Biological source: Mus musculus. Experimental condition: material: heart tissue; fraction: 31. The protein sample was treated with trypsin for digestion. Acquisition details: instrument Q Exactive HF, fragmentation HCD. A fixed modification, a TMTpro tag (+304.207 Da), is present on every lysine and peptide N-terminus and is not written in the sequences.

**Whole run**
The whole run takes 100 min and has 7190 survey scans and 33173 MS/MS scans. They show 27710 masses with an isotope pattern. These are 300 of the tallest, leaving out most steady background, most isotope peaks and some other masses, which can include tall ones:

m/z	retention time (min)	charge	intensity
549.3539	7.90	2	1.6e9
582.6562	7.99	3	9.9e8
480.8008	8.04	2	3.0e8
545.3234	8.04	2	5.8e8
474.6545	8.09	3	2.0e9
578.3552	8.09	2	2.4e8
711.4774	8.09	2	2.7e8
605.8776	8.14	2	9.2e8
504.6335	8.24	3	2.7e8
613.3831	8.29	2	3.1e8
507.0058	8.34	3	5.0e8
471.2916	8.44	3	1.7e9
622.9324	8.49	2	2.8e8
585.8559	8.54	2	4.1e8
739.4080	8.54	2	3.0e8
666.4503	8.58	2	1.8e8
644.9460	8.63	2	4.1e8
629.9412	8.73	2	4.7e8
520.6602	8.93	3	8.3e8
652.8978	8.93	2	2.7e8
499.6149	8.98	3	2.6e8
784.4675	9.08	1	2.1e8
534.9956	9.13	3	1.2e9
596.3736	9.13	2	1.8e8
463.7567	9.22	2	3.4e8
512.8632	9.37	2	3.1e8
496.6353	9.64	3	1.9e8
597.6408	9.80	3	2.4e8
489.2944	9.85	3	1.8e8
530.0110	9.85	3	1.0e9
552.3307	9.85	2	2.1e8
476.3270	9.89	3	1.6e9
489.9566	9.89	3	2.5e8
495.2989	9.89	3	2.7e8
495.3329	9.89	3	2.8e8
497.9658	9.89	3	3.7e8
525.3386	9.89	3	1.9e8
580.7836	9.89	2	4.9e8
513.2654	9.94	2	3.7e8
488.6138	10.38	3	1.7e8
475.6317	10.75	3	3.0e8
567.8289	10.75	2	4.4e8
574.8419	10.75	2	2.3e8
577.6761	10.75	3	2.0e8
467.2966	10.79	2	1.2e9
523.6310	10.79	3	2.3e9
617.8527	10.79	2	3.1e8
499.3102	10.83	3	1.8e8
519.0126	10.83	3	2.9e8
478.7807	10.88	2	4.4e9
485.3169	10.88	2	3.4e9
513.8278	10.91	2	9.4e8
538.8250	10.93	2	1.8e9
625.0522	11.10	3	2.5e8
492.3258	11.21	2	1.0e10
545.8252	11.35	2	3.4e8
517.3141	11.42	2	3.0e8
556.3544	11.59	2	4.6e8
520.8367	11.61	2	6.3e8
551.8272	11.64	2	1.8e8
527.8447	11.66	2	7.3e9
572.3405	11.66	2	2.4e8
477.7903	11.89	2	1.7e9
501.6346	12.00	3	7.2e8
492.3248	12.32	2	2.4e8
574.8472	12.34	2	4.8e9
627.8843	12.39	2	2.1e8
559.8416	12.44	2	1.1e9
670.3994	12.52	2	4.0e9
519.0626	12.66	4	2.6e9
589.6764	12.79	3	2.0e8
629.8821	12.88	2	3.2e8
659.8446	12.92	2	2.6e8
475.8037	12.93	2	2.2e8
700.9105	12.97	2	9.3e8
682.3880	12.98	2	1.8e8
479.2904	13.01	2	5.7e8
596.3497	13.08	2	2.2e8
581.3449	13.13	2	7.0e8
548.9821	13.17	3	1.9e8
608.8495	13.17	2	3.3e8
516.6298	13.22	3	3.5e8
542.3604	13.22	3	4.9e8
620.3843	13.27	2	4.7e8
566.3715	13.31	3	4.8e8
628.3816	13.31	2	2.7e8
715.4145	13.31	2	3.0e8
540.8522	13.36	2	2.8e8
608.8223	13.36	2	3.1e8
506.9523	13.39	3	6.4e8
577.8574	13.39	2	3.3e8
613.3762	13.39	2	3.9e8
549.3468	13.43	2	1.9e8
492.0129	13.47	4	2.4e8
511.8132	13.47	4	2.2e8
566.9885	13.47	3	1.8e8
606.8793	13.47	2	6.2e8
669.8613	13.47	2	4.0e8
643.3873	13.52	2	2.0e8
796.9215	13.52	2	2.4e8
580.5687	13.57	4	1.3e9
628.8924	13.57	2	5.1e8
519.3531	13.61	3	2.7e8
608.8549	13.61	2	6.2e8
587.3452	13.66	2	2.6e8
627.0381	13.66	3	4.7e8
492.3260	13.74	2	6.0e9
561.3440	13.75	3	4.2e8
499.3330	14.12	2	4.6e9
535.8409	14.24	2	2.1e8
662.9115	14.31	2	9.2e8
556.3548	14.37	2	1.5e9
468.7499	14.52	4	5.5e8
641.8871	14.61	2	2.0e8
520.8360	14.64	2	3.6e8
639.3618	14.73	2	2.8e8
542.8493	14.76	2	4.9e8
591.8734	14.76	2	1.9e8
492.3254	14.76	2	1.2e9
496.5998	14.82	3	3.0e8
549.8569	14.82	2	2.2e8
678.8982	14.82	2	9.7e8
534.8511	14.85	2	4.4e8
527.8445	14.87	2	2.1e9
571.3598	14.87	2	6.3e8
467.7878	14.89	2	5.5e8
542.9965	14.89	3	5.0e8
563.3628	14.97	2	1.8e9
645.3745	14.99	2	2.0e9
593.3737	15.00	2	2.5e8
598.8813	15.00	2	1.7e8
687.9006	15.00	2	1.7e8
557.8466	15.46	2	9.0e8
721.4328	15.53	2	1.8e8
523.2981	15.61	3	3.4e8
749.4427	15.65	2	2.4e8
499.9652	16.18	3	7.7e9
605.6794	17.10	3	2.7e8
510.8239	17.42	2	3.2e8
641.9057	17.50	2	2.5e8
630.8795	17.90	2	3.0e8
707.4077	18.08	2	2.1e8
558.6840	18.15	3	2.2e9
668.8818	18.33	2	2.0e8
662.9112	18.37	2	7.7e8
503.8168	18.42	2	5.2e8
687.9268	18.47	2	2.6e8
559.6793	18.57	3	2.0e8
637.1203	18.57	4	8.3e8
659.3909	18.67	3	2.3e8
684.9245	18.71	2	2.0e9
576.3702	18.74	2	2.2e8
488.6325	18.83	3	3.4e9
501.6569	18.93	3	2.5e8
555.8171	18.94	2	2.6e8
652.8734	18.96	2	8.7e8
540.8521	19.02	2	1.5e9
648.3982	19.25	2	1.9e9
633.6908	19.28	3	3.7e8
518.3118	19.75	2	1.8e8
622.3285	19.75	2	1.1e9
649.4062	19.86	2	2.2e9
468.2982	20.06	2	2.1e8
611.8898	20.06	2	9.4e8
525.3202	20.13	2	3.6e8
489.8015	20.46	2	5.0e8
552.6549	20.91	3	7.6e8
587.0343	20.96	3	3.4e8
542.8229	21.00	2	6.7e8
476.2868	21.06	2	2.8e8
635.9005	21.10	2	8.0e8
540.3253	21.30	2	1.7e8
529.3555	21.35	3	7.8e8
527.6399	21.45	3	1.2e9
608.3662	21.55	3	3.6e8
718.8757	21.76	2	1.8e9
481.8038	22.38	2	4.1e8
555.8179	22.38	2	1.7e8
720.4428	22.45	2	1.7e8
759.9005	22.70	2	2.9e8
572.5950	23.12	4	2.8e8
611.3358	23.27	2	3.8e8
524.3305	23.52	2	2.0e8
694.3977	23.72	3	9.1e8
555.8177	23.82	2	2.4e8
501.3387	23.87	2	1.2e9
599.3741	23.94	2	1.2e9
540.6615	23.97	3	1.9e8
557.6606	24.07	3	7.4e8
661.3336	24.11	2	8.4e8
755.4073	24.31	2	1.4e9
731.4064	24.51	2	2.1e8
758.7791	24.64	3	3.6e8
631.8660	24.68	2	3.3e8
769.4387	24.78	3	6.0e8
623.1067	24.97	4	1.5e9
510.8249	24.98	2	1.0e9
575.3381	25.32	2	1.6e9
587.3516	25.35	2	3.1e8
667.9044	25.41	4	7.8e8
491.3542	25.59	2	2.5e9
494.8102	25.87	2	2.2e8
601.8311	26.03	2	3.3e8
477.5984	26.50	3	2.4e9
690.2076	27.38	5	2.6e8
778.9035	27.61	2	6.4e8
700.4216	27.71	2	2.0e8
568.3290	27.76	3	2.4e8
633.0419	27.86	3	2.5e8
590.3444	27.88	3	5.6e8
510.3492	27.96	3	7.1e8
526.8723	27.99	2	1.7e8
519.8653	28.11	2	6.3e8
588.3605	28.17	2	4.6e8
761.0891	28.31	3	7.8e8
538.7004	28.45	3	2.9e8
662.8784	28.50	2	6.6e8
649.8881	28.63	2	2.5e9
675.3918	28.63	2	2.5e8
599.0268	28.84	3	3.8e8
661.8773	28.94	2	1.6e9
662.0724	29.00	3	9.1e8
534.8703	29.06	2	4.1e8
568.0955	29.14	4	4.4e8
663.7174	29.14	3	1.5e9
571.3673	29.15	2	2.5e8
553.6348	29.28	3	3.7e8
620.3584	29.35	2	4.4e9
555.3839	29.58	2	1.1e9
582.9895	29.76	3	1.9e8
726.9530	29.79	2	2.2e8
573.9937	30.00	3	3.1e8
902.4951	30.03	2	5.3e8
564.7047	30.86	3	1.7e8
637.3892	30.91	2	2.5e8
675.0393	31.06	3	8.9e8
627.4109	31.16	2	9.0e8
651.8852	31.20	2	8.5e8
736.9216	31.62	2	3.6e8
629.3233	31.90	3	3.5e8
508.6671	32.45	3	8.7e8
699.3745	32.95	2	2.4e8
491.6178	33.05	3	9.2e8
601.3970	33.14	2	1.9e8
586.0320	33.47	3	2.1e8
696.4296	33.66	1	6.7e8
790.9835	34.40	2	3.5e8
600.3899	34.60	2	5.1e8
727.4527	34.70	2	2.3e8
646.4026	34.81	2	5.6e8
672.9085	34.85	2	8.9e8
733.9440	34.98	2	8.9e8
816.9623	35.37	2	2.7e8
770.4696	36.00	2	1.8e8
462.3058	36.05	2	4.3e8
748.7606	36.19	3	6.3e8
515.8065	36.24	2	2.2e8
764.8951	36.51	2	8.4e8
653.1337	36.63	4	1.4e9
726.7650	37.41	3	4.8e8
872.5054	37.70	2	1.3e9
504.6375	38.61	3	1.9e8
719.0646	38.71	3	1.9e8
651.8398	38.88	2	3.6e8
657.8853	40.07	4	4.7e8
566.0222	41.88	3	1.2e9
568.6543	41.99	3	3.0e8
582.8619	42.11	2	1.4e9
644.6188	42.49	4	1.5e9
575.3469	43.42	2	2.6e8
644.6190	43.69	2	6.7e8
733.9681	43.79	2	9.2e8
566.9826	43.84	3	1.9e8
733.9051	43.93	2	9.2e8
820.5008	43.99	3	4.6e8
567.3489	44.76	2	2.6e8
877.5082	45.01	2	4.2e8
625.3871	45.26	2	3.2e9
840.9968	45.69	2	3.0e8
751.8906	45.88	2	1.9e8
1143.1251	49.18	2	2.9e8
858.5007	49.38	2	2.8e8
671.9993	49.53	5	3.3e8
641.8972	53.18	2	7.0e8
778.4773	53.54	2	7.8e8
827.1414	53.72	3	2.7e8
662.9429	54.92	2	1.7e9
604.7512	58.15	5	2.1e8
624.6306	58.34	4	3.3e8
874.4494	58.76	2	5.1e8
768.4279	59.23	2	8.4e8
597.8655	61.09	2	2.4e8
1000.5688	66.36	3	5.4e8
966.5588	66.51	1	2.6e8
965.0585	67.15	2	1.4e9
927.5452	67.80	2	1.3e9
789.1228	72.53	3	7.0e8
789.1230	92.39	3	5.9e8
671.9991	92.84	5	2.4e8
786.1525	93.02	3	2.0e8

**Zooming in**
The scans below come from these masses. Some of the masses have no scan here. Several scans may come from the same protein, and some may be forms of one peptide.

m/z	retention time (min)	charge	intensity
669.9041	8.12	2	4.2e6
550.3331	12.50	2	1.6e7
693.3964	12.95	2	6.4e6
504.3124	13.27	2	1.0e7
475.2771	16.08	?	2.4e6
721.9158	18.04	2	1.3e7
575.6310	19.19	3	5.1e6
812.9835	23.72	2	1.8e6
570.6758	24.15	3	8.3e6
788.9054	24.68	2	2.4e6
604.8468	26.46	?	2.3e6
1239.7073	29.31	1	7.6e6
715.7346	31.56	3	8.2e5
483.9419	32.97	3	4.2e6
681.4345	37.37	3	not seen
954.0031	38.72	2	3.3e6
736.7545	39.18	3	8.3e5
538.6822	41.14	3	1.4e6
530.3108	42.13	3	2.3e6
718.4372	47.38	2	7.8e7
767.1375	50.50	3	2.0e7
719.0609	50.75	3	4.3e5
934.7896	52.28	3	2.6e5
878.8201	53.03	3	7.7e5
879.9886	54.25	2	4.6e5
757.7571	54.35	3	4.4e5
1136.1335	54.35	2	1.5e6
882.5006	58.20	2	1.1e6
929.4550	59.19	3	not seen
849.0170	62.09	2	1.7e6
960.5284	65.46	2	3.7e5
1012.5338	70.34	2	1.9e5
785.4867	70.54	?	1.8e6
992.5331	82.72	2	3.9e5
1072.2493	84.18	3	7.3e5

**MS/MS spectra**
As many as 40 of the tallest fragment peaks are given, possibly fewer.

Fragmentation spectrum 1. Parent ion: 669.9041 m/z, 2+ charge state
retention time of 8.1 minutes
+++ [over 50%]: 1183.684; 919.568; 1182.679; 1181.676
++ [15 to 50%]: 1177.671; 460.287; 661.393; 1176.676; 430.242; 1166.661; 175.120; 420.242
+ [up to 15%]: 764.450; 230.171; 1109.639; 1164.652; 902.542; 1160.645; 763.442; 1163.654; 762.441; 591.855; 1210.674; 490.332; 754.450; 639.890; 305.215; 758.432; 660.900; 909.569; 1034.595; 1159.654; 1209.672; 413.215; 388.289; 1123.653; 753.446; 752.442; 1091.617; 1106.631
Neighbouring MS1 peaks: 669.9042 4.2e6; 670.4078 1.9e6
First choice: DGKPSAR
Chance of being right: 85%
From: Pyridoxine-5'-phosphate oxidase (Pnpo, Q91XF0)
Assignments:
919.568 y6
460.287 y6²⁺
661.393 precursor-NH3²⁺
430.242 y4
175.120 y1
420.242 b1
902.542 y6-NH3
305.215 tag ion
660.900 precursor-H2O²⁺
909.569 b3
413.215 y4-NH3

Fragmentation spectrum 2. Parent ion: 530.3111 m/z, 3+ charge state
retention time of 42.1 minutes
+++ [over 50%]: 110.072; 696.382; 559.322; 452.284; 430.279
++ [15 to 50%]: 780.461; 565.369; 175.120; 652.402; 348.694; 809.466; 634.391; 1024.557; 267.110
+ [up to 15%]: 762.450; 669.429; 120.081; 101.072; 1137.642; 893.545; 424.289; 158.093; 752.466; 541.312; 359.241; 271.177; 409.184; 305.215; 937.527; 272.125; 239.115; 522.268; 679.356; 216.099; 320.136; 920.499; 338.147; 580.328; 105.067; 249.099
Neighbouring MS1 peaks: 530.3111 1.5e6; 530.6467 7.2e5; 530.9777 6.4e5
First choice: FLSQIHEAALR
Chance of being right: 99%
From: Myoferlin (Myof, Q69ZN7)
Assignments:
110.072 imm(H)
696.382 y6
559.322 y5
452.284 b1
430.279 y4
780.461 b4
565.369 b2
175.120 y1
652.402 b3
348.694 y6²⁺
809.466 y7
634.391 b3-H2O
1024.557 y9
267.110 int(HE)
762.450 b4-H2O
120.081 imm(F)
101.072 imm(Q)
1137.642 y10
893.545 b5
424.289 a1
158.093 y1-NH3
752.466 a4
541.312 y5-H2O
359.241 y3
271.177 y2-NH3
409.184 int(HEAA)
305.215 tag ion
937.527 y8
272.125 int(EAA)
239.115 int(HE-CO)
679.356 y6-NH3
216.099 int(SQ)
320.136 int(HEA-H2O)
920.499 y8-NH3
338.147 int(HEA)
580.328 b7²⁺
249.099 int(HE-H2O)

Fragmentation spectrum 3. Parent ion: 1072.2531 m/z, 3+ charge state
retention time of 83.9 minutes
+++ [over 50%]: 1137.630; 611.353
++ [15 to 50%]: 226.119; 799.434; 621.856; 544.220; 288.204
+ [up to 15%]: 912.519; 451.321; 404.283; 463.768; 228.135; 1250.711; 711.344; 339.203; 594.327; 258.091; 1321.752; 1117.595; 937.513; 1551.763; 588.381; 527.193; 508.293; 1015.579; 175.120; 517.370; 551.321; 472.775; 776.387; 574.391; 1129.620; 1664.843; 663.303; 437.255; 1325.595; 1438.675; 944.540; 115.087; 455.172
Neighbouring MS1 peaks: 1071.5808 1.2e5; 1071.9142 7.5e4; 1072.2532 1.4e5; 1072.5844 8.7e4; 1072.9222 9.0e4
First choice: VLGPDSAANLELINTWVAENTNHK
Chance of being right: 90%
From: Plasma protease C1 inhibitor (Serping1, P97290)
Assignments:
451.321 y1
404.283 b1
1117.595 y7
588.381 y2
1015.579 b8
517.370 b2
574.391 b3
1129.620 b9
944.540 b7

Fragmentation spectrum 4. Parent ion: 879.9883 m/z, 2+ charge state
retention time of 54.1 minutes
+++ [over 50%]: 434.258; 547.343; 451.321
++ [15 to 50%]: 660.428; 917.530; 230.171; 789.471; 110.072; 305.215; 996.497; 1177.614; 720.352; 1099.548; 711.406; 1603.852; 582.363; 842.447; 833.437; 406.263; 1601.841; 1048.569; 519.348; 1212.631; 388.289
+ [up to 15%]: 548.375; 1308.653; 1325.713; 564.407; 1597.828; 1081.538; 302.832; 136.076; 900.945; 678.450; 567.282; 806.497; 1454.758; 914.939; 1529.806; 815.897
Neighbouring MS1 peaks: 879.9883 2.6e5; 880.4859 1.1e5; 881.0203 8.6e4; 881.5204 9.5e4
First choice: EIIEQMEMK
Chance of being right: 99%
From: Exocyst complex component 5 (Exoc5, Q3TPX4)
Assignments:
434.258 b1
547.343 b2
451.321 y1
660.428 b3
917.530 b5
789.471 b4
305.215 tag ion
1177.614 b7
1099.548 y6
711.406 y3
582.363 y2
842.447 y4
406.263 a1
1048.569 b6
519.348 a2
1212.631 y7
1308.653 b8
1325.713 y8
1081.538 y6-H2O

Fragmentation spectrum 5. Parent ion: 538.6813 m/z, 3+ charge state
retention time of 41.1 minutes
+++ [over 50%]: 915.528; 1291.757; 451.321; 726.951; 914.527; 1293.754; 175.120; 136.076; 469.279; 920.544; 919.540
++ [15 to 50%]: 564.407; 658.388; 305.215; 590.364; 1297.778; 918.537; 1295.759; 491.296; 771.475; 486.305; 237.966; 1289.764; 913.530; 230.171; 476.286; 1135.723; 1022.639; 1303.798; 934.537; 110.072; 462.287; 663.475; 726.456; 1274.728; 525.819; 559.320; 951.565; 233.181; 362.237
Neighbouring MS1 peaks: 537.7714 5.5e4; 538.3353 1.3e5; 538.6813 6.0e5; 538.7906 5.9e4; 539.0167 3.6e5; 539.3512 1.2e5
First choice: DRVLYVLK
Chance of being right: 90%
From: Acyl carrier protein, mitochondrial (Ndufab1, Q9CR21)
Assignments:
451.321 y1
136.076 imm(Y)
564.407 y2
658.388 b3-NH3
305.215 tag ion
771.475 b4-NH3
476.286 b5²⁺
934.537 b5-NH3
663.475 y3
525.819 b6²⁺
559.320 b2-NH3
951.565 b5

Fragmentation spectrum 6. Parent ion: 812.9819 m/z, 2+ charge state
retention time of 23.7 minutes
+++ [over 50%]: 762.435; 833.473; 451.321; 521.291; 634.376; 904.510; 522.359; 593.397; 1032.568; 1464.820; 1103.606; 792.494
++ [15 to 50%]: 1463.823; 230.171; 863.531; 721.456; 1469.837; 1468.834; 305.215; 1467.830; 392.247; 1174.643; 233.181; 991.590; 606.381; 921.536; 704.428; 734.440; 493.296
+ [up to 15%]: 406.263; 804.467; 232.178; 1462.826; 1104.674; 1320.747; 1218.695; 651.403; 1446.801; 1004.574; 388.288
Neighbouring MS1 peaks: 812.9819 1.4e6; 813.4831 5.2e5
First choice: SELQAAQAAK
Chance of being right: 99%
From: Pericentrin (Pcnt, P48725)
Assignments:
762.435 b4
833.473 b5
451.321 y1
521.291 b2
634.376 b3
904.510 b6
522.359 y2
593.397 y3
1032.568 b7
1103.606 b8
792.494 y5
863.531 y6
721.456 y4
305.215 tag ion
392.247 b1
1174.643 b9
991.590 y7
606.381 a3
704.428 y4-NH3
734.440 a4
493.296 a2
804.467 precursor-NH3²⁺
1104.674 y8
1004.574 a7

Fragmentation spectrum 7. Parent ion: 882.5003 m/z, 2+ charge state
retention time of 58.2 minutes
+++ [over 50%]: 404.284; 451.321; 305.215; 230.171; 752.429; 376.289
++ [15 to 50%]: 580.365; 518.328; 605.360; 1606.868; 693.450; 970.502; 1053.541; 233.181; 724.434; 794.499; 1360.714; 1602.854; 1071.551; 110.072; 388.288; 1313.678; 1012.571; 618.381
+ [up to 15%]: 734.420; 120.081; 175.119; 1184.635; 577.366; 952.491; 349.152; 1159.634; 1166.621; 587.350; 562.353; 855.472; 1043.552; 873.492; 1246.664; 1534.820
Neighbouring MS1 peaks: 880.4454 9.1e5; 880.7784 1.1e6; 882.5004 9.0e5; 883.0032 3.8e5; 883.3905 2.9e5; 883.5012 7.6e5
First choice: VNSFMSTLEK
Chance of being right: 99%
From: Apolipoprotein A-IV (Apoa4, P06728)
Assignments:
404.284 b1
451.321 y1
305.215 tag ion
752.429 b4
376.289 a1
580.365 y2
518.328 b2
605.360 b3
693.450 y3
970.502 b6
1053.541 b7-H2O
724.434 a4
794.499 y4
1360.714 y9
1071.551 b7
1313.678 b9
1012.571 y6
734.420 b4-H2O
120.081 imm(F)
1184.635 b8
577.366 a3
952.491 b6-H2O
349.152 int(NSF)
1159.634 y7
1166.621 b8-H2O
587.350 b3-H2O
562.353 y2-H2O
1043.552 a7
873.492 precursor-H2O²⁺
1246.664 y8

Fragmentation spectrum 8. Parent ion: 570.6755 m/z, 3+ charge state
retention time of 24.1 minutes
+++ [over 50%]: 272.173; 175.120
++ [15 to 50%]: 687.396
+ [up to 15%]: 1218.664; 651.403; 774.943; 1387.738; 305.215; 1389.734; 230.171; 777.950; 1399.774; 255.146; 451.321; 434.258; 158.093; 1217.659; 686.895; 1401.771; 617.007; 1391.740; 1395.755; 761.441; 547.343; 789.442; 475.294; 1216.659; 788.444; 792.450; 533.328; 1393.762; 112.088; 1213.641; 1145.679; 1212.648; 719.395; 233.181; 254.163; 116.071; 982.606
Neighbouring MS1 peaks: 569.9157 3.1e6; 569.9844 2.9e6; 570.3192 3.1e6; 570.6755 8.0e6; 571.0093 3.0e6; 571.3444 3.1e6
First choice: ELVDKNIDR
Chance of being right: 99%
From: Protein YIF1B (Yif1b, Q9CX30)
Assignments:
175.120 y1
305.215 tag ion
434.258 b1
158.093 y1-NH3
761.441 b4
547.343 b2
475.294 y5²⁺
112.088 imm(R-NH3)

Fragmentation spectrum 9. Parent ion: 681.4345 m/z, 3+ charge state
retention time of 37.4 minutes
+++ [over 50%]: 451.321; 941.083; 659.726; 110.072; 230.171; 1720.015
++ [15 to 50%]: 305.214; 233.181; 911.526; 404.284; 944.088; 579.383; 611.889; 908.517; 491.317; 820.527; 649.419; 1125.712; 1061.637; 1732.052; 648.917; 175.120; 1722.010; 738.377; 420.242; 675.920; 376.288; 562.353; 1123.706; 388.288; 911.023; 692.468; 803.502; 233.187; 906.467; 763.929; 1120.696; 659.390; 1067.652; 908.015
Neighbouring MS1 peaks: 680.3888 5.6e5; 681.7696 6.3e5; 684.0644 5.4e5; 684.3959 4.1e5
First choice: VSAKIDQLQK
Chance of being right: 99%
From: Apolipoprotein A-IV (Apoa4, P06728)
Assignments:
451.321 y1
305.214 tag ion
404.284 b1
579.383 y2
611.889 b6²⁺
491.317 b2
820.527 y4
675.920 b7²⁺
376.288 a1
562.353 b3
692.468 y3
803.502 y4-NH3

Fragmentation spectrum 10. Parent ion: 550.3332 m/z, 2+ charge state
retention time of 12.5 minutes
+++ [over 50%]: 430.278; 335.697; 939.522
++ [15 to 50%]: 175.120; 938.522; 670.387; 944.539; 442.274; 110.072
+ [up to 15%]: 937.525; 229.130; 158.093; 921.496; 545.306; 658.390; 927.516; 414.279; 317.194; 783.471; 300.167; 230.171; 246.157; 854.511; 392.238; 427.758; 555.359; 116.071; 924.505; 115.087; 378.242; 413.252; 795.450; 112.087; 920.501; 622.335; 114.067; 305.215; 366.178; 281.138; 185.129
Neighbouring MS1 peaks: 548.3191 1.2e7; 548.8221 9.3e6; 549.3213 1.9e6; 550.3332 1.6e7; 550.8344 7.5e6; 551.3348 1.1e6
First choice: HLDLAAR
Chance of being right: 99%
From: Mitochondrial inner membrane protein OXA1L (Oxa1l, Q8BGA9)
Assignments:
430.278 y4
175.120 y1
670.387 b3
442.274 b1
110.072 imm(H)
229.130 y2-NH3
158.093 y1-NH3
545.306 y5
658.390 y6
414.279 a1
317.194 y3
783.471 b4
300.167 y3-NH3
246.157 y2
854.511 b5
392.238 b4²⁺
427.758 b5²⁺
555.359 b2
413.252 y4-NH3
112.087 imm(R-NH3)
305.215 tag ion
185.129 int(LA)

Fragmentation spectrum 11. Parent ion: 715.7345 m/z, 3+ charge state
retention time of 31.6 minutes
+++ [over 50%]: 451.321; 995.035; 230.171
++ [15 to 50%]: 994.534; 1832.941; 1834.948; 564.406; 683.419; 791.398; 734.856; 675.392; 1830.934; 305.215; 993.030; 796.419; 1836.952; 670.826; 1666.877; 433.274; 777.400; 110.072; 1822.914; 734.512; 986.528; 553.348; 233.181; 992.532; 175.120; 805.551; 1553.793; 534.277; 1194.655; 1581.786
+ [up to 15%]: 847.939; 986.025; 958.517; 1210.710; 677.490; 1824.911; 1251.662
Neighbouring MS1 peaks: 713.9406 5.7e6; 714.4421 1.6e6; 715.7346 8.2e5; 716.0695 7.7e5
First choice: QTFDRDGSEAGLIK
Chance of being right: 99%
From: ubiquitinyl hydrolase 1 (Usp28, Q8BZ53)
Assignments:
451.321 y1
564.406 y2
791.398 b12²⁺
734.856 b11²⁺
675.392 y10²⁺
305.215 tag ion
796.419 b4
670.826 b9²⁺
433.274 b1
734.512 y4
805.551 y5
1553.793 a12
534.277 b6²⁺
1581.786 b12
847.939 b13²⁺
677.490 y3

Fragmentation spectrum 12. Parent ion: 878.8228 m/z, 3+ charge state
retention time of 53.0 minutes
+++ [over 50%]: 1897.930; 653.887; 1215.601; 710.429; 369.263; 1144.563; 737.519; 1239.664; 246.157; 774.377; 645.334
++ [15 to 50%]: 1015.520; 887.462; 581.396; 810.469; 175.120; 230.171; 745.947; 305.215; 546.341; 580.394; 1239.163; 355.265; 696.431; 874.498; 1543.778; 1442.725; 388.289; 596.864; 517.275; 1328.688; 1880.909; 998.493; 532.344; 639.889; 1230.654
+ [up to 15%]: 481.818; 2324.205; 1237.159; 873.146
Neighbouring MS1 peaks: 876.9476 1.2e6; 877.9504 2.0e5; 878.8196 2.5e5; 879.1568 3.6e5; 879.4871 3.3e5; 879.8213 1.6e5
First choice: KPQETNLAEQLEQAAEAR
Chance of being right: 99%
From: ubiquitinyl hydrolase 1 (Usp28, Q8BZ53)
Assignments:
1897.930 y17
653.887 b6²⁺
1215.601 y11
710.429 b7²⁺
369.263 b1²⁺
1144.563 y10
737.519 b1
246.157 y2
774.377 y7
645.334 y6
1015.520 y9
887.462 y8
810.469 b9²⁺
175.120 y1
745.947 b8²⁺
305.215 tag ion
546.341 b4²⁺
874.498 b10²⁺
1543.778 y14
1442.725 y13
596.864 b5²⁺
517.275 y5
1328.688 y12
1880.909 y17-NH3
998.493 y9-NH3
481.818 b3²⁺
873.146 precursor-NH3³⁺

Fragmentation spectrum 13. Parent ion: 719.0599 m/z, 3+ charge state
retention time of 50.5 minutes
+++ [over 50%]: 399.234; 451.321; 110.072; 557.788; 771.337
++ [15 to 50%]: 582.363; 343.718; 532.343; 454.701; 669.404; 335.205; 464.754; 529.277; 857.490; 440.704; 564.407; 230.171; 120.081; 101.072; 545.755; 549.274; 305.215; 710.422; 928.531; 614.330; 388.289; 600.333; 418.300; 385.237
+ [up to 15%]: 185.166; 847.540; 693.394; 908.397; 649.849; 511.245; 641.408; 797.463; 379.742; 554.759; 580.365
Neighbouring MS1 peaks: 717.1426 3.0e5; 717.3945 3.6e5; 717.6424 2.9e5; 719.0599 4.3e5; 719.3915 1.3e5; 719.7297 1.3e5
First choice: LNHQMEGLAFQMK
Chance of being right: 99%
From: Apolipoprotein A-IV (Apoa4, P06728)
Assignments:
399.234 b4²⁺
451.321 y1
110.072 imm(H)
557.788 b7²⁺
582.363 y2
532.343 b2
669.404 b3
335.205 b3²⁺
464.754 b5²⁺
529.277 b6²⁺
857.490 y4
120.081 imm(F)
101.072 imm(Q)
549.274 b7-NH3²⁺
305.215 tag ion
710.422 y3
928.531 y5
614.330 b8²⁺
418.300 b1
693.394 y3-NH3
649.849 b9²⁺
641.408 a3
797.463 b4

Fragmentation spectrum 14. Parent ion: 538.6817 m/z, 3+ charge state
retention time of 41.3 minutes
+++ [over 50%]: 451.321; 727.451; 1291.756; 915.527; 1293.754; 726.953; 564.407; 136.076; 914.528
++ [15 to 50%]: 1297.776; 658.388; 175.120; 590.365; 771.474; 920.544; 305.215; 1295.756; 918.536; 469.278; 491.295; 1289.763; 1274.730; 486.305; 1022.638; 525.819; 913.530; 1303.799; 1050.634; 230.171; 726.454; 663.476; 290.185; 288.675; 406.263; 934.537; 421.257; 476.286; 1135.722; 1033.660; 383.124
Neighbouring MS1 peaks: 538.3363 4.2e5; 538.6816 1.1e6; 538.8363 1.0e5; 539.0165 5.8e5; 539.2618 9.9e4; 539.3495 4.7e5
Same precursor as scan 5 and at about the same time. The peaks in common include scan 5's b5²⁺, b6²⁺, y1, y2 and y3.
First choice: DRVLYVLK
Chance of being right: 99%
From: Acyl carrier protein, mitochondrial (Ndufab1, Q9CR21)
Assignments:
451.321 y1
564.407 y2
136.076 imm(Y)
658.388 b3-NH3
771.474 b4-NH3
305.215 tag ion
1022.638 a6
525.819 b6²⁺
1050.634 b6
663.476 y3
288.675 b2²⁺
934.537 b5-NH3
476.286 b5²⁺

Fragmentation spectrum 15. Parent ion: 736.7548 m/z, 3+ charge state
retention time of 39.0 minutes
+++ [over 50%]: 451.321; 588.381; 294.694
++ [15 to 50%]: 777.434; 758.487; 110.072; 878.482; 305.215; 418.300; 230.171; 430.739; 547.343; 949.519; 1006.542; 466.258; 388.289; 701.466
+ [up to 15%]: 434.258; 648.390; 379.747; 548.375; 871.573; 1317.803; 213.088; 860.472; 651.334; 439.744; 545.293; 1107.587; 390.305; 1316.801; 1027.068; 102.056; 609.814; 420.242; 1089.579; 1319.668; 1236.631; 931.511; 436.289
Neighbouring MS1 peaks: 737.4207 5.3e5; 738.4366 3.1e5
First choice: IETETAGTETLGIHK
Chance of being right: 99%
From: EH domain-binding protein 1-like protein 1 (Ehbp1l1, Q99MS7)
Assignments:
451.321 y1
588.381 y2
294.694 y2²⁺
777.434 b4
758.487 y4
110.072 imm(H)
878.482 b5
305.215 tag ion
418.300 b1
547.343 b2
949.519 b6
1006.542 b7
701.466 y3
648.390 b3
379.747 y4²⁺
871.573 y5
860.472 b5-H2O
1107.587 b8
390.305 a1
102.056 imm(E)
1089.579 b8-H2O
1319.668 b10-H2O
1236.631 b9
931.511 b6-H2O
436.289 y5²⁺

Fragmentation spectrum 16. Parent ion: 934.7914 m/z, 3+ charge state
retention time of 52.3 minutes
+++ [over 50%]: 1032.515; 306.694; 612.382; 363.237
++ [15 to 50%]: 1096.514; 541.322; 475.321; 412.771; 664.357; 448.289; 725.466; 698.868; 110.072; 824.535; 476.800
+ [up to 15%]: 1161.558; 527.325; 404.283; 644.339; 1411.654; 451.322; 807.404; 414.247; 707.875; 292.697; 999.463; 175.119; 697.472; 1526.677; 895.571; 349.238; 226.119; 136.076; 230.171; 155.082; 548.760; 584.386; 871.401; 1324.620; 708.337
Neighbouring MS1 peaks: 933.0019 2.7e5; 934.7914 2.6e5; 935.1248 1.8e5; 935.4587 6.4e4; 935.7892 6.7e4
First choice: VAHIVAGEMDSYEPGAYTEGVM[Oxidation]R
Chance of being right: 99%
From: Catenin alpha-3 (Ctnna3, Q65CL1)
Assignments:
1032.515 y10-CH4SO
306.694 b3²⁺
612.382 b3
363.237 b4²⁺
1096.514 y10
541.322 b8²⁺
475.321 b2
412.771 b5²⁺
664.357 b10²⁺
448.289 b6²⁺
725.466 b4
698.868 b11-H2O²⁺
110.072 imm(H)
824.535 b5
476.800 b7²⁺
1161.558 y11-CH4SO
404.283 b1
644.339 y6-CH4SO
1411.654 y13-CH4SO
807.404 y7-CH4SO
414.247 y4-CH4SO
707.875 b11²⁺
999.463 y9
175.119 y1
697.472 a4
1526.677 y14-CH4SO
895.571 b6
226.119 int(PGA)
136.076 imm(Y)
155.082 int(PG)
548.760 y10²⁺
584.386 a3
871.401 y7
1324.620 y12-CH4SO
708.337 y6

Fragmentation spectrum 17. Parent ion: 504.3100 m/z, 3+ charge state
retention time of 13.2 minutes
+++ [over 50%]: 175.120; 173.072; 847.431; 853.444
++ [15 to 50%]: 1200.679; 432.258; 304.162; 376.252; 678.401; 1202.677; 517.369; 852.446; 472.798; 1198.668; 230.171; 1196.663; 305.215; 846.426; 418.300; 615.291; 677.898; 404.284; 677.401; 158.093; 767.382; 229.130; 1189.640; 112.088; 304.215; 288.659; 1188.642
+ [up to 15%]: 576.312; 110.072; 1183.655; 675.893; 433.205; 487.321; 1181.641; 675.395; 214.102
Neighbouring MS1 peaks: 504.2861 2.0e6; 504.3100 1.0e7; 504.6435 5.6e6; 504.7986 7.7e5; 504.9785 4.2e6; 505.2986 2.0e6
First choice: VIKEEER
Chance of being right: 80%
From: Retinol dehydrogenase 13 (Rdh13, Q8CEE7), if the peptide is right
Assignments:
175.120 y1
304.162 y2
517.369 b2
305.215 tag ion
404.284 b1
158.093 y1-NH3
112.088 imm(R-NH3)
433.205 y3

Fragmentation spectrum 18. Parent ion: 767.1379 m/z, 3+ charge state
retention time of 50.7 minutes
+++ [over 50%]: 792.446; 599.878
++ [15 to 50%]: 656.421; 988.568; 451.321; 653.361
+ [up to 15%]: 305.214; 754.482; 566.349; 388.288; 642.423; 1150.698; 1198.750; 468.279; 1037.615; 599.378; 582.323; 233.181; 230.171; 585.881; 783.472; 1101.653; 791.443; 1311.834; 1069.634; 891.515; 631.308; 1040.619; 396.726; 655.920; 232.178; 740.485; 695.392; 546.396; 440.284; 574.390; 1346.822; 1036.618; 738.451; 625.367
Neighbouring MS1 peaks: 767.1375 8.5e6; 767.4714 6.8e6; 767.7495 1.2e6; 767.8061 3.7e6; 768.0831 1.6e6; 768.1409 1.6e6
First choice: YNALKIPVPEDK
Chance of being right: 99%
From: ATP synthase peripheral stalk subunit d, mitochondrial (Atp5pd, Q9DCX2)
Assignments:
792.446 y4
599.878 b5²⁺
656.421 b6²⁺
988.568 y6
451.321 y1
653.361 b3
305.214 tag ion
754.482 b8²⁺
566.349 y2
1198.750 b5
468.279 b1
582.323 b2
1101.653 y7
1311.834 b6
891.515 y5
396.726 y4²⁺
695.392 y3
546.396 int(LK)
440.284 a1
625.367 a3

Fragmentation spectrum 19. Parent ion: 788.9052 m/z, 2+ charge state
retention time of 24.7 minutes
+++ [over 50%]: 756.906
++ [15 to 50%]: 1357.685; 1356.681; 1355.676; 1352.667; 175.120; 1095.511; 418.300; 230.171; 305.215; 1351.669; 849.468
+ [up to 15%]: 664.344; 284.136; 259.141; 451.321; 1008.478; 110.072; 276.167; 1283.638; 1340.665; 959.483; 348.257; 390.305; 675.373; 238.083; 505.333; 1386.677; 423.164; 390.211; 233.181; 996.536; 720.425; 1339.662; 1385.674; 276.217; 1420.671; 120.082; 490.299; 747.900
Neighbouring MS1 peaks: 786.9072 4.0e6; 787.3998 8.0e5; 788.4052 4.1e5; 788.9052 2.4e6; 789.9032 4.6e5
First choice: LSGSAEFTGM[Oxidation]TR
Chance of being right: 99%
From: Probable leucine--tRNA ligase, mitochondrial (Lars2, Q8VDC0)
Assignments:
756.906 precursor-CH4SO²⁺
175.120 y1
1095.511 y11-CH4SO
418.300 b1
305.215 tag ion
849.468 b6
664.344 y6-CH4SO
259.141 y2-NH3
1008.478 y10-CH4SO
276.167 y2
1283.638 b10-H2O
390.305 a1
505.333 b2
996.536 b7
720.425 b5
120.082 imm(F)

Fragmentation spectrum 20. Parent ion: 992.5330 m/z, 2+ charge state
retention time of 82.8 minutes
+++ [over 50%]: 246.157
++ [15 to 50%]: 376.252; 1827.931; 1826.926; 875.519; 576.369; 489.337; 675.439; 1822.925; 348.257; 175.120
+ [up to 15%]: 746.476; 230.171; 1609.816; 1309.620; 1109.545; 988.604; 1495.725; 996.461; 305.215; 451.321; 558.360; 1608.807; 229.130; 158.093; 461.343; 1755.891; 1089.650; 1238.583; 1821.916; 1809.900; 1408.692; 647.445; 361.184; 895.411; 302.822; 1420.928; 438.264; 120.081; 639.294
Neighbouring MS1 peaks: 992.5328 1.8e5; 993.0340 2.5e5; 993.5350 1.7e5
First choice: ALSVAELTQQMFDAR
Chance of being right: 99%
From: Tubulin beta-1 chain (Tubb1, A2AQ07)
Assignments:
246.157 y2
376.252 b1
875.519 b6
576.369 b3
489.337 b2
675.439 b4
348.257 a1
175.120 y1
746.476 b5
1609.816 y14+i
1309.620 y11
1109.545 y9
988.604 b7
1495.725 y13
996.461 y8
305.215 tag ion
558.360 b3-H2O
1608.807 y14
229.130 y2-NH3
158.093 y1-NH3
461.343 a2
1089.650 b8
1238.583 y10
1408.692 y12
647.445 a4
361.184 y3
895.411 y7
120.081 imm(F)
639.294 y5

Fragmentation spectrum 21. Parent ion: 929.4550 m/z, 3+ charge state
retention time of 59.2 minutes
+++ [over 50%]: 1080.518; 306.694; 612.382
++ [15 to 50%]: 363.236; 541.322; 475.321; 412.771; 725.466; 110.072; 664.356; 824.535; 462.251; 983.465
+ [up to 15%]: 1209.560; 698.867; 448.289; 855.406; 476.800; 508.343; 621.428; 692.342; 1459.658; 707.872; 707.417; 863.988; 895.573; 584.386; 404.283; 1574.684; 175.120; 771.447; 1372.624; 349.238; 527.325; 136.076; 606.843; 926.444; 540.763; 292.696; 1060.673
Compared with scan 16, the neutral mass is about 16.01 Da lighter. Recurring here: scan 16's b5²⁺, b6, b6²⁺, b7²⁺, b8²⁺, b10²⁺, b11²⁺ and y1. Shifted by that mass, divided by the ion's charge: scan 16's y6 to 692.342, y7 to 855.406, y9 to 983.465, y10 to 1080.518, y10²⁺ to 540.763.
First choice: VAHIVAGEMDSYEPGAYTEGVMR
Chance of being right: 99%
From: Catenin alpha-3 (Ctnna3, Q65CL1)
Assignments:
1080.518 y10
306.694 b3²⁺
612.382 b3
363.236 b4²⁺
541.322 b8²⁺
475.321 b2
412.771 b5²⁺
725.466 b4
110.072 imm(H)
664.356 b10²⁺
824.535 b5
462.251 y4
983.465 y9
1209.560 y11
698.867 b11-H2O²⁺
448.289 b6²⁺
855.406 y7
476.800 b7²⁺
692.342 y6
1459.658 y13
707.872 b11²⁺
895.573 b6
584.386 a3
404.283 b1
1574.684 y14
175.120 y1
1372.624 y12
136.076 imm(Y)
606.843 b9²⁺
926.444 y8
540.763 y10²⁺

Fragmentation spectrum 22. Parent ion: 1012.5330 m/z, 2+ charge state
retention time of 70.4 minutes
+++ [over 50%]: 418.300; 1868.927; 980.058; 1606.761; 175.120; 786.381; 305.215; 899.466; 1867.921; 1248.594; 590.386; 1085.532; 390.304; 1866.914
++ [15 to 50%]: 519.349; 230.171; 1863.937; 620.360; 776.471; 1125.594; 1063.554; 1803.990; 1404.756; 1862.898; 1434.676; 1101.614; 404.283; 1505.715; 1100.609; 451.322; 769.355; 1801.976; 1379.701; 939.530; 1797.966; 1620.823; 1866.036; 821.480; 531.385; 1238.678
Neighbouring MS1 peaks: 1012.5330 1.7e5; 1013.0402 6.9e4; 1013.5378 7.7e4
First choice: LTAWYGELPYTYSR
Chance of being right: 99%
From: Alpha-ketoglutarate-dependent dioxygenase alkB homolog 3 (Alkbh3, Q8K1E6)
Assignments:
418.300 b1
1606.761 y13
175.120 y1
786.381 y6
305.215 tag ion
899.466 y7
1248.594 y10
590.386 b3
1085.532 y9
390.304 a1
519.349 b2
776.471 b4
1125.594 b7
1434.676 y11
1505.715 y12
769.355 y6-NH3
939.530 b5
1238.678 b8

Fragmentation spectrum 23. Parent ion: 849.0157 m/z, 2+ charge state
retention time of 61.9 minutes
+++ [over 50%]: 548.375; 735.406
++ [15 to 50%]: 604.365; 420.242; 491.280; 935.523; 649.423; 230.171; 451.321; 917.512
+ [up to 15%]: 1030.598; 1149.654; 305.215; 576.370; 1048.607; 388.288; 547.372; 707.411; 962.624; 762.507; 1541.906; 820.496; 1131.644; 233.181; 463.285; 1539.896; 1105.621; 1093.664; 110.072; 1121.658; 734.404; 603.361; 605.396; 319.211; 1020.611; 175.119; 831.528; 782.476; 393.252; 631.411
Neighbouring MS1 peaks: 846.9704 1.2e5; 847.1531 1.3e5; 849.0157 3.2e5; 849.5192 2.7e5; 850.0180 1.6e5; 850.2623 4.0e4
First choice: DALMISLTPK
Chance of being right: 99%
From: Ig gamma-3 chain C region (P03987)
Assignments:
548.375 y2
735.406 b4
604.365 b3
420.242 b1
491.280 b2
935.523 b6
649.423 y3
451.321 y1
917.512 b6-H2O
1030.598 b7-H2O
1149.654 b8
305.215 tag ion
576.370 a3
1048.607 b7
707.411 a4
962.624 y6
762.507 y4
1131.644 b8-H2O
463.285 a2
1093.664 y7
1121.658 a8
1020.611 a7
831.528 y5-H2O
631.411 y3-H2O

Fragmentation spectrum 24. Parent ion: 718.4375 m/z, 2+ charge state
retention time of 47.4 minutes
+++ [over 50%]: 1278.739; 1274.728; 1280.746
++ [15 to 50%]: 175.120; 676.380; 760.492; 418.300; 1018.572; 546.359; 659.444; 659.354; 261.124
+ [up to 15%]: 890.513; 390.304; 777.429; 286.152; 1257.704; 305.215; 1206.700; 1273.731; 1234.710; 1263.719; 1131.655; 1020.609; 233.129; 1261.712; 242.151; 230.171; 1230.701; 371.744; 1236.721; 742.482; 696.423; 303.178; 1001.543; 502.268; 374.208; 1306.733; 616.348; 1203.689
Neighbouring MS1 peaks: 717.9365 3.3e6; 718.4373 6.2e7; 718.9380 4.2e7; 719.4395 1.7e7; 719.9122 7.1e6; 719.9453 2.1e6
First choice: LQLTPYIQR
Chance of being right: 99%
From: Apolipoprotein A-IV (Apoa4, P06728)
Assignments:
175.120 y1
676.380 y5
760.492 b4
418.300 b1
1018.572 y8
546.359 b2
659.444 b3
659.354 y5-NH3
890.513 y7
390.304 a1
777.429 y6
286.152 y2-NH3
305.215 tag ion
1020.609 b6
742.482 b4-H2O
303.178 y2
1001.543 y8-NH3
502.268 int(PYIQ)
374.208 int(PYI)

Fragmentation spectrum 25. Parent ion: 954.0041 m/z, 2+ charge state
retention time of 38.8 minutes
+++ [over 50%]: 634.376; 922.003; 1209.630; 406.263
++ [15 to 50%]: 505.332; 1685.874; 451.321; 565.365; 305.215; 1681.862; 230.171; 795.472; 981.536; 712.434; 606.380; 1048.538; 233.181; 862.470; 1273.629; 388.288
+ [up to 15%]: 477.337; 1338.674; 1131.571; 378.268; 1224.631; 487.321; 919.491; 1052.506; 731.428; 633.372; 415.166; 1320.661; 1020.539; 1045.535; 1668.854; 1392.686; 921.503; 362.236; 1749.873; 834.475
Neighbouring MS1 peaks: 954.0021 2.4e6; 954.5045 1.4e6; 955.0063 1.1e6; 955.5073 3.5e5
First choice: TVEPMGEM[Oxidation]FNK
Chance of being right: 99%
From: Apolipoprotein A-IV (Apoa4, P06728)
Assignments:
634.376 b3
922.003 precursor-CH4SO²⁺
1209.630 y8-CH4SO
406.263 b1
505.332 b2
451.321 y1
565.365 y2
305.215 tag ion
795.472 y4-CH4SO
981.536 y6-CH4SO
712.434 y3
606.380 a3
1048.538 b7
862.470 b5
1273.629 y8
477.337 a2
1338.674 y9-CH4SO
1131.571 b8-CH4SO
378.268 a1
487.321 b2-H2O
919.491 b6
731.428 b4
415.166 int(EPMG)
1020.539 a7
1045.535 y6
1392.686 b10-CH4SO
834.475 a5

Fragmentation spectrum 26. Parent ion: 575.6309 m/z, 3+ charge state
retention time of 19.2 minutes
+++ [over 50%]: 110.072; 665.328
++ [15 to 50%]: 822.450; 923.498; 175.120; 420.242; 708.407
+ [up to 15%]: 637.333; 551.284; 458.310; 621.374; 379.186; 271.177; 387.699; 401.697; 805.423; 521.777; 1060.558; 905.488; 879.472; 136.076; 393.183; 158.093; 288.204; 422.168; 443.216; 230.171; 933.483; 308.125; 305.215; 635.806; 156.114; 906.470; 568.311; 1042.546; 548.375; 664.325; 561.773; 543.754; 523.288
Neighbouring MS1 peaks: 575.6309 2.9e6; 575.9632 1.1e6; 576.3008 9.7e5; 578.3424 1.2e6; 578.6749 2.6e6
First choice: DMNHTNSYGIIR
Chance of being right: 99%
From: Pre-mRNA-processing-splicing factor 8 (Prpf8, Q99PV0)
Assignments:
110.072 imm(H)
665.328 b3
822.450 y7
923.498 y8
175.120 y1
420.242 b1
708.407 y6
637.333 a3
551.284 b2
458.310 y4
621.374 y5
271.177 y2-NH3
401.697 b4²⁺
805.423 y7-NH3
521.777 y9-H2O²⁺
1060.558 y9
905.488 y8-H2O
136.076 imm(Y)
393.183 b4-NH3²⁺
158.093 y1-NH3
288.204 y2
422.168 int(NSYG)
443.216 b5-H2O²⁺
308.125 int(SYG)
305.215 tag ion
906.470 y8-NH3
1042.546 y9-H2O
543.754 b7-H2O²⁺
523.288 a2

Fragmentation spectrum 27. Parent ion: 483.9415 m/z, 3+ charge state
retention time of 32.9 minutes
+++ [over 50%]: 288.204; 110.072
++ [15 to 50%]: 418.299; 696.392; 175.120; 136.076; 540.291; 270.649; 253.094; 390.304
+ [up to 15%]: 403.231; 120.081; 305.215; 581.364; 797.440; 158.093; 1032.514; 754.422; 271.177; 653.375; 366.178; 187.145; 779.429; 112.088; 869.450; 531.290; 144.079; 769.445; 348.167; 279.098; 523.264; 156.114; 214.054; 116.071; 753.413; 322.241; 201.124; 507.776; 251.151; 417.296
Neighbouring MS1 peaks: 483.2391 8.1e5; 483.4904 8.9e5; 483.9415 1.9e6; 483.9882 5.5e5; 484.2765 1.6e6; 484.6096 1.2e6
First choice: IYDTIHDIR
Chance of being right: 99%
From: Catenin alpha-3 (Ctnna3, Q65CL1)
Assignments:
288.204 y2
110.072 imm(H)
418.299 b1
696.392 b3
175.120 y1
136.076 imm(Y)
540.291 y4
270.649 y4²⁺
253.094 int(HD)
390.304 a1
403.231 y3
305.215 tag ion
581.364 b2
797.440 b4
158.093 y1-NH3
1032.514 y8
754.422 y6
271.177 y2-NH3
653.375 y5
366.178 int(IHD)
779.429 b4-H2O
112.088 imm(R-NH3)
869.450 y7
769.445 a4
279.098 int(YD)
523.264 y4-NH3
251.151 int(IH)

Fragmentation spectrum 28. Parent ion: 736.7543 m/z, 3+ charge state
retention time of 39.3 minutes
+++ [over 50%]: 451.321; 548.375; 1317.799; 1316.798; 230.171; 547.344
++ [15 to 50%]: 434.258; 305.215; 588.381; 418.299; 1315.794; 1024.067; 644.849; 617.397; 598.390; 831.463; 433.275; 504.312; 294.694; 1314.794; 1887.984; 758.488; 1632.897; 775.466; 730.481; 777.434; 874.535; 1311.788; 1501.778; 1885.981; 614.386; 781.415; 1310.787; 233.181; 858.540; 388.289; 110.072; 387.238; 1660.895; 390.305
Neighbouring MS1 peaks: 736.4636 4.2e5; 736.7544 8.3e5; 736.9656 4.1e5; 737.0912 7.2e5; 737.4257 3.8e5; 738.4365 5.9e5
Same precursor as scan 15 and at about the same time. Recurring here: scan 15's b1, b2, b4, y1, y2, y2²⁺ and y4.
First choice: IETETAGTETLGIHK
Chance of being right: 90%
From: EH domain-binding protein 1-like protein 1 (Ehbp1l1, Q99MS7)
Assignments:
451.321 y1
547.344 b2
305.215 tag ion
588.381 y2
418.299 b1
831.463 y13²⁺
294.694 y2²⁺
758.488 y4
777.434 b4
110.072 imm(H)
390.305 a1

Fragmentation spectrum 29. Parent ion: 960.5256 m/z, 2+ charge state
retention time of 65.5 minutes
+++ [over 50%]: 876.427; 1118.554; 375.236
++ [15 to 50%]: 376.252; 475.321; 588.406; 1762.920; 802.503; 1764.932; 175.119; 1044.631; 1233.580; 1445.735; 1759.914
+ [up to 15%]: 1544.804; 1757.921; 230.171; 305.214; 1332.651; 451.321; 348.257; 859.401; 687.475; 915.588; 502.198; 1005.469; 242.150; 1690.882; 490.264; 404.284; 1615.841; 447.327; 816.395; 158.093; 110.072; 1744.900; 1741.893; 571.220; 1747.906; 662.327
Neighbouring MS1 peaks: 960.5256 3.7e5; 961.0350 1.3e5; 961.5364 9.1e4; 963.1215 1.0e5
First choice: AVLVDLEPGTMDSIR
Chance of being right: 99%
From: Tubulin beta-1 chain (Tubb1, A2AQ07)
Assignments:
876.427 y8
1118.554 y10
375.236 y3
376.252 b1
475.321 b2
588.406 b3
802.503 b5
175.119 y1
1044.631 b7
1233.580 y11
1445.735 y13
1544.804 y14
305.214 tag ion
1332.651 y12
348.257 a1
859.401 y8-NH3
687.475 b4
915.588 b6
502.198 int(PGTMD)
1005.469 y9
490.264 y4
447.327 a2
158.093 y1-NH3

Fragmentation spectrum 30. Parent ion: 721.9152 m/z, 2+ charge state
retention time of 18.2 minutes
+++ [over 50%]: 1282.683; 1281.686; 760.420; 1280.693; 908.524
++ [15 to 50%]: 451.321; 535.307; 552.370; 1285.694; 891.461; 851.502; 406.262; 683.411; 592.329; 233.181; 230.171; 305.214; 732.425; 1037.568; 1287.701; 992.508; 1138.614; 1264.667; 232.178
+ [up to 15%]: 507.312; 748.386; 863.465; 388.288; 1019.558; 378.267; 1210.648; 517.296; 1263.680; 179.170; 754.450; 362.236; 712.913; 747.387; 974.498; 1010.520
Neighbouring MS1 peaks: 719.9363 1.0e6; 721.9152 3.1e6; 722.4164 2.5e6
First choice: TEGPAMTK
Chance of being right: 99%
From: Periostin (Postn, Q62009)
Assignments:
760.420 b5
908.524 y6
451.321 y1
535.307 b2
552.370 y2
891.461 b6
851.502 y5
406.262 b1
683.411 y3
592.329 b3
305.214 tag ion
732.425 a5
1037.568 y7
992.508 b7
507.312 a2
863.465 a6
1019.558 y7-H2O
378.267 a1
517.296 b2-H2O
754.450 y4
712.913 precursor-H2O²⁺
974.498 b7-H2O

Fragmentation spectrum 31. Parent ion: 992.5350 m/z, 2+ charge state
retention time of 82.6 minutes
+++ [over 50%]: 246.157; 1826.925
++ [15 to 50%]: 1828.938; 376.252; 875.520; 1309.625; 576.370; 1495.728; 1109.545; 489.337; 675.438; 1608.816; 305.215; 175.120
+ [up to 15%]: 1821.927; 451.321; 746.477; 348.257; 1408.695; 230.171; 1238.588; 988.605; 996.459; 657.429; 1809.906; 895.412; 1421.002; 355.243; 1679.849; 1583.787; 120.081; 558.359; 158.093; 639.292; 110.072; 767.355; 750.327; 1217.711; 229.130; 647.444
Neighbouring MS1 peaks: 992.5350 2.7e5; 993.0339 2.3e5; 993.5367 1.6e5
The same precursor as scan 20 and at about the same time. Shared peaks include scan 20's y7, y8, y9, y10, y11, y12, y13 and y14.
First choice: ALSVAELTQQMFDAR
Chance of being right: 99%
From: Tubulin beta-1 chain (Tubb1, A2AQ07)
Assignments:
246.157 y2
376.252 b1
875.520 b6
1309.625 y11
576.370 b3
1495.728 y13
1109.545 y9
489.337 b2
675.438 b4
1608.816 y14
305.215 tag ion
175.120 y1
746.477 b5
348.257 a1
1408.695 y12
1238.588 y10
988.605 b7
996.459 y8
657.429 b4-H2O
895.412 y7
120.081 imm(F)
558.359 b3-H2O
158.093 y1-NH3
639.292 y5
767.355 y6
750.327 y6-NH3
1217.711 b9
229.130 y2-NH3
647.444 a4

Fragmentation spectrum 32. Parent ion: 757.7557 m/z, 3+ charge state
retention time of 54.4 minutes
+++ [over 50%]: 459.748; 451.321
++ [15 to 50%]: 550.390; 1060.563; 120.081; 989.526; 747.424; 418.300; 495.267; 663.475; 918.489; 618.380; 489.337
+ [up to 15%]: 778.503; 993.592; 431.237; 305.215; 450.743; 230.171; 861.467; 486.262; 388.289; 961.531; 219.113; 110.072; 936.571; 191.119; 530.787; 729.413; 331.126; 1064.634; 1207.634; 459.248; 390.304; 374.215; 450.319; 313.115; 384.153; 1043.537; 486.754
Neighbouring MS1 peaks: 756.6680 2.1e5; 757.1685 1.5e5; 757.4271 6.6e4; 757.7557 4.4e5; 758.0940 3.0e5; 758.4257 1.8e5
First choice: IAEENGAAFAGGTDLVK
Chance of being right: 99%
From: Large ribosomal subunit protein uL1m (Mrpl1, Q99N96)
Assignments:
451.321 y1
550.390 y2
1060.563 b8
120.081 imm(F)
989.526 b7
747.424 b4
418.300 b1
663.475 y3
918.489 b6
618.380 b3
489.337 b2
778.503 y4
993.592 y7
305.215 tag ion
861.467 b5
961.531 a7
219.113 int(AF)
936.571 y6
191.119 int(AF-CO)
729.413 b4-H2O
331.126 int(GGTD)
1064.634 y8
1207.634 b9
390.304 a1
1043.537 b8-NH3

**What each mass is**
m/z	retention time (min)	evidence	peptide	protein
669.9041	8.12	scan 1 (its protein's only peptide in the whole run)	DGKPSAR	Pnpo (rests on one peptide)
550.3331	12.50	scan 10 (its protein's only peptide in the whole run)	HLDLAAR	Oxa1l (rests on one peptide)
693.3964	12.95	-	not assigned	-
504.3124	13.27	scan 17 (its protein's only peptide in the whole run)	VIKEEER (uncertain)	Rdh13, if the peptide is right (rests on one peptide)
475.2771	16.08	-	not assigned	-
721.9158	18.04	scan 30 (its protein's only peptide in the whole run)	TEGPAMTK	Postn (rests on one peptide)
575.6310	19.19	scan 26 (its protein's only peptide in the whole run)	DMNHTNSYGIIR	Prpf8 (rests on one peptide)
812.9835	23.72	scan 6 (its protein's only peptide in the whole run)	SELQAAQAAK	Pcnt (rests on one peptide)
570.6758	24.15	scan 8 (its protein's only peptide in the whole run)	ELVDKNIDR	Yif1b (rests on one peptide)
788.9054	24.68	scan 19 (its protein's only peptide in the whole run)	LSGSAEFTGM[Oxidation]TR	Lars2 (rests on one peptide)
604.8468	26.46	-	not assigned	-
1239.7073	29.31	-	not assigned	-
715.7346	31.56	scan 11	QTFDRDGSEAGLIK	Usp28
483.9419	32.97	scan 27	IYDTIHDIR	Ctnna3
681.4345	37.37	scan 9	VSAKIDQLQK	Apoa4
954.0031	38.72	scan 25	TVEPMGEM[Oxidation]FNK	Apoa4
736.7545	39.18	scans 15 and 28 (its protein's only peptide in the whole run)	IETETAGTETLGIHK	Ehbp1l1 (rests on one peptide)
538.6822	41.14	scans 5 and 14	DRVLYVLK	Ndufab1
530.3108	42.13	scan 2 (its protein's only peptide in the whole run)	FLSQIHEAALR	Myof (rests on one peptide)
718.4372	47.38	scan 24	LQLTPYIQR	Apoa4
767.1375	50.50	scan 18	YNALKIPVPEDK	Atp5pd
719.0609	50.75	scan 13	LNHQMEGLAFQMK	Apoa4
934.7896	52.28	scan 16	VAHIVAGEMDSYEPGAYTEGVM[Oxidation]R	Ctnna3
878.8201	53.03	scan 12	KPQETNLAEQLEQAAEAR	Usp28
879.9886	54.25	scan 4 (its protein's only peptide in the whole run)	EIIEQMEMK	Exoc5 (rests on one peptide)
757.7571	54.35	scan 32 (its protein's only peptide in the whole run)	IAEENGAAFAGGTDLVK	Mrpl1 (rests on one peptide)
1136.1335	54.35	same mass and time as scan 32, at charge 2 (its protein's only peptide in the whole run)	IAEENGAAFAGGTDLVK	Mrpl1 (rests on one peptide)
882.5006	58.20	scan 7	VNSFMSTLEK	Apoa4
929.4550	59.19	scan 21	VAHIVAGEMDSYEPGAYTEGVMR	Ctnna3
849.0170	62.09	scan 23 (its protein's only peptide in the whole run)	DALMISLTPK	Ig gamma-3 chain C region (P03987) (rests on one peptide)
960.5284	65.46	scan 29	AVLVDLEPGTMDSIR	Tubb1
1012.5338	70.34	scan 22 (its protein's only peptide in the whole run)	LTAWYGELPYTYSR	Alkbh3 (rests on one peptide)
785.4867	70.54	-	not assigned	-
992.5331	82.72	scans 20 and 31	ALSVAELTQQMFDAR	Tubb1
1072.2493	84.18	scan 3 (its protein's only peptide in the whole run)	VLGPDSAANLELINTWVAENTNHK	Serping1 (rests on one peptide)

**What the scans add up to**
- Scans 7, 9, 13, 24 and 25: 5 peptides of Apolipoprotein A-IV (Apoa4, P06728). These scans cover residues 155-163, 234-246, 256-265, 306-316 and 351-360 of its 395 residues.
- Scans 11 and 12: 2 peptides of ubiquitinyl hydrolase 1 (Usp28, Q8BZ53). These scans cover residues 405-422 and 476-489 of its 698 residues.
- Scans 16, 21 and 27: 2 peptides of Catenin alpha-3 (Ctnna3, Q65CL1). These scans cover residues 547-569 and 613-621 of its 895 residues.
- Scans 20, 29 and 31: 2 peptides of Tubulin beta-1 chain (Tubb1, A2AQ07). These scans cover residues 63-77 and 283-297 of its 451 residues.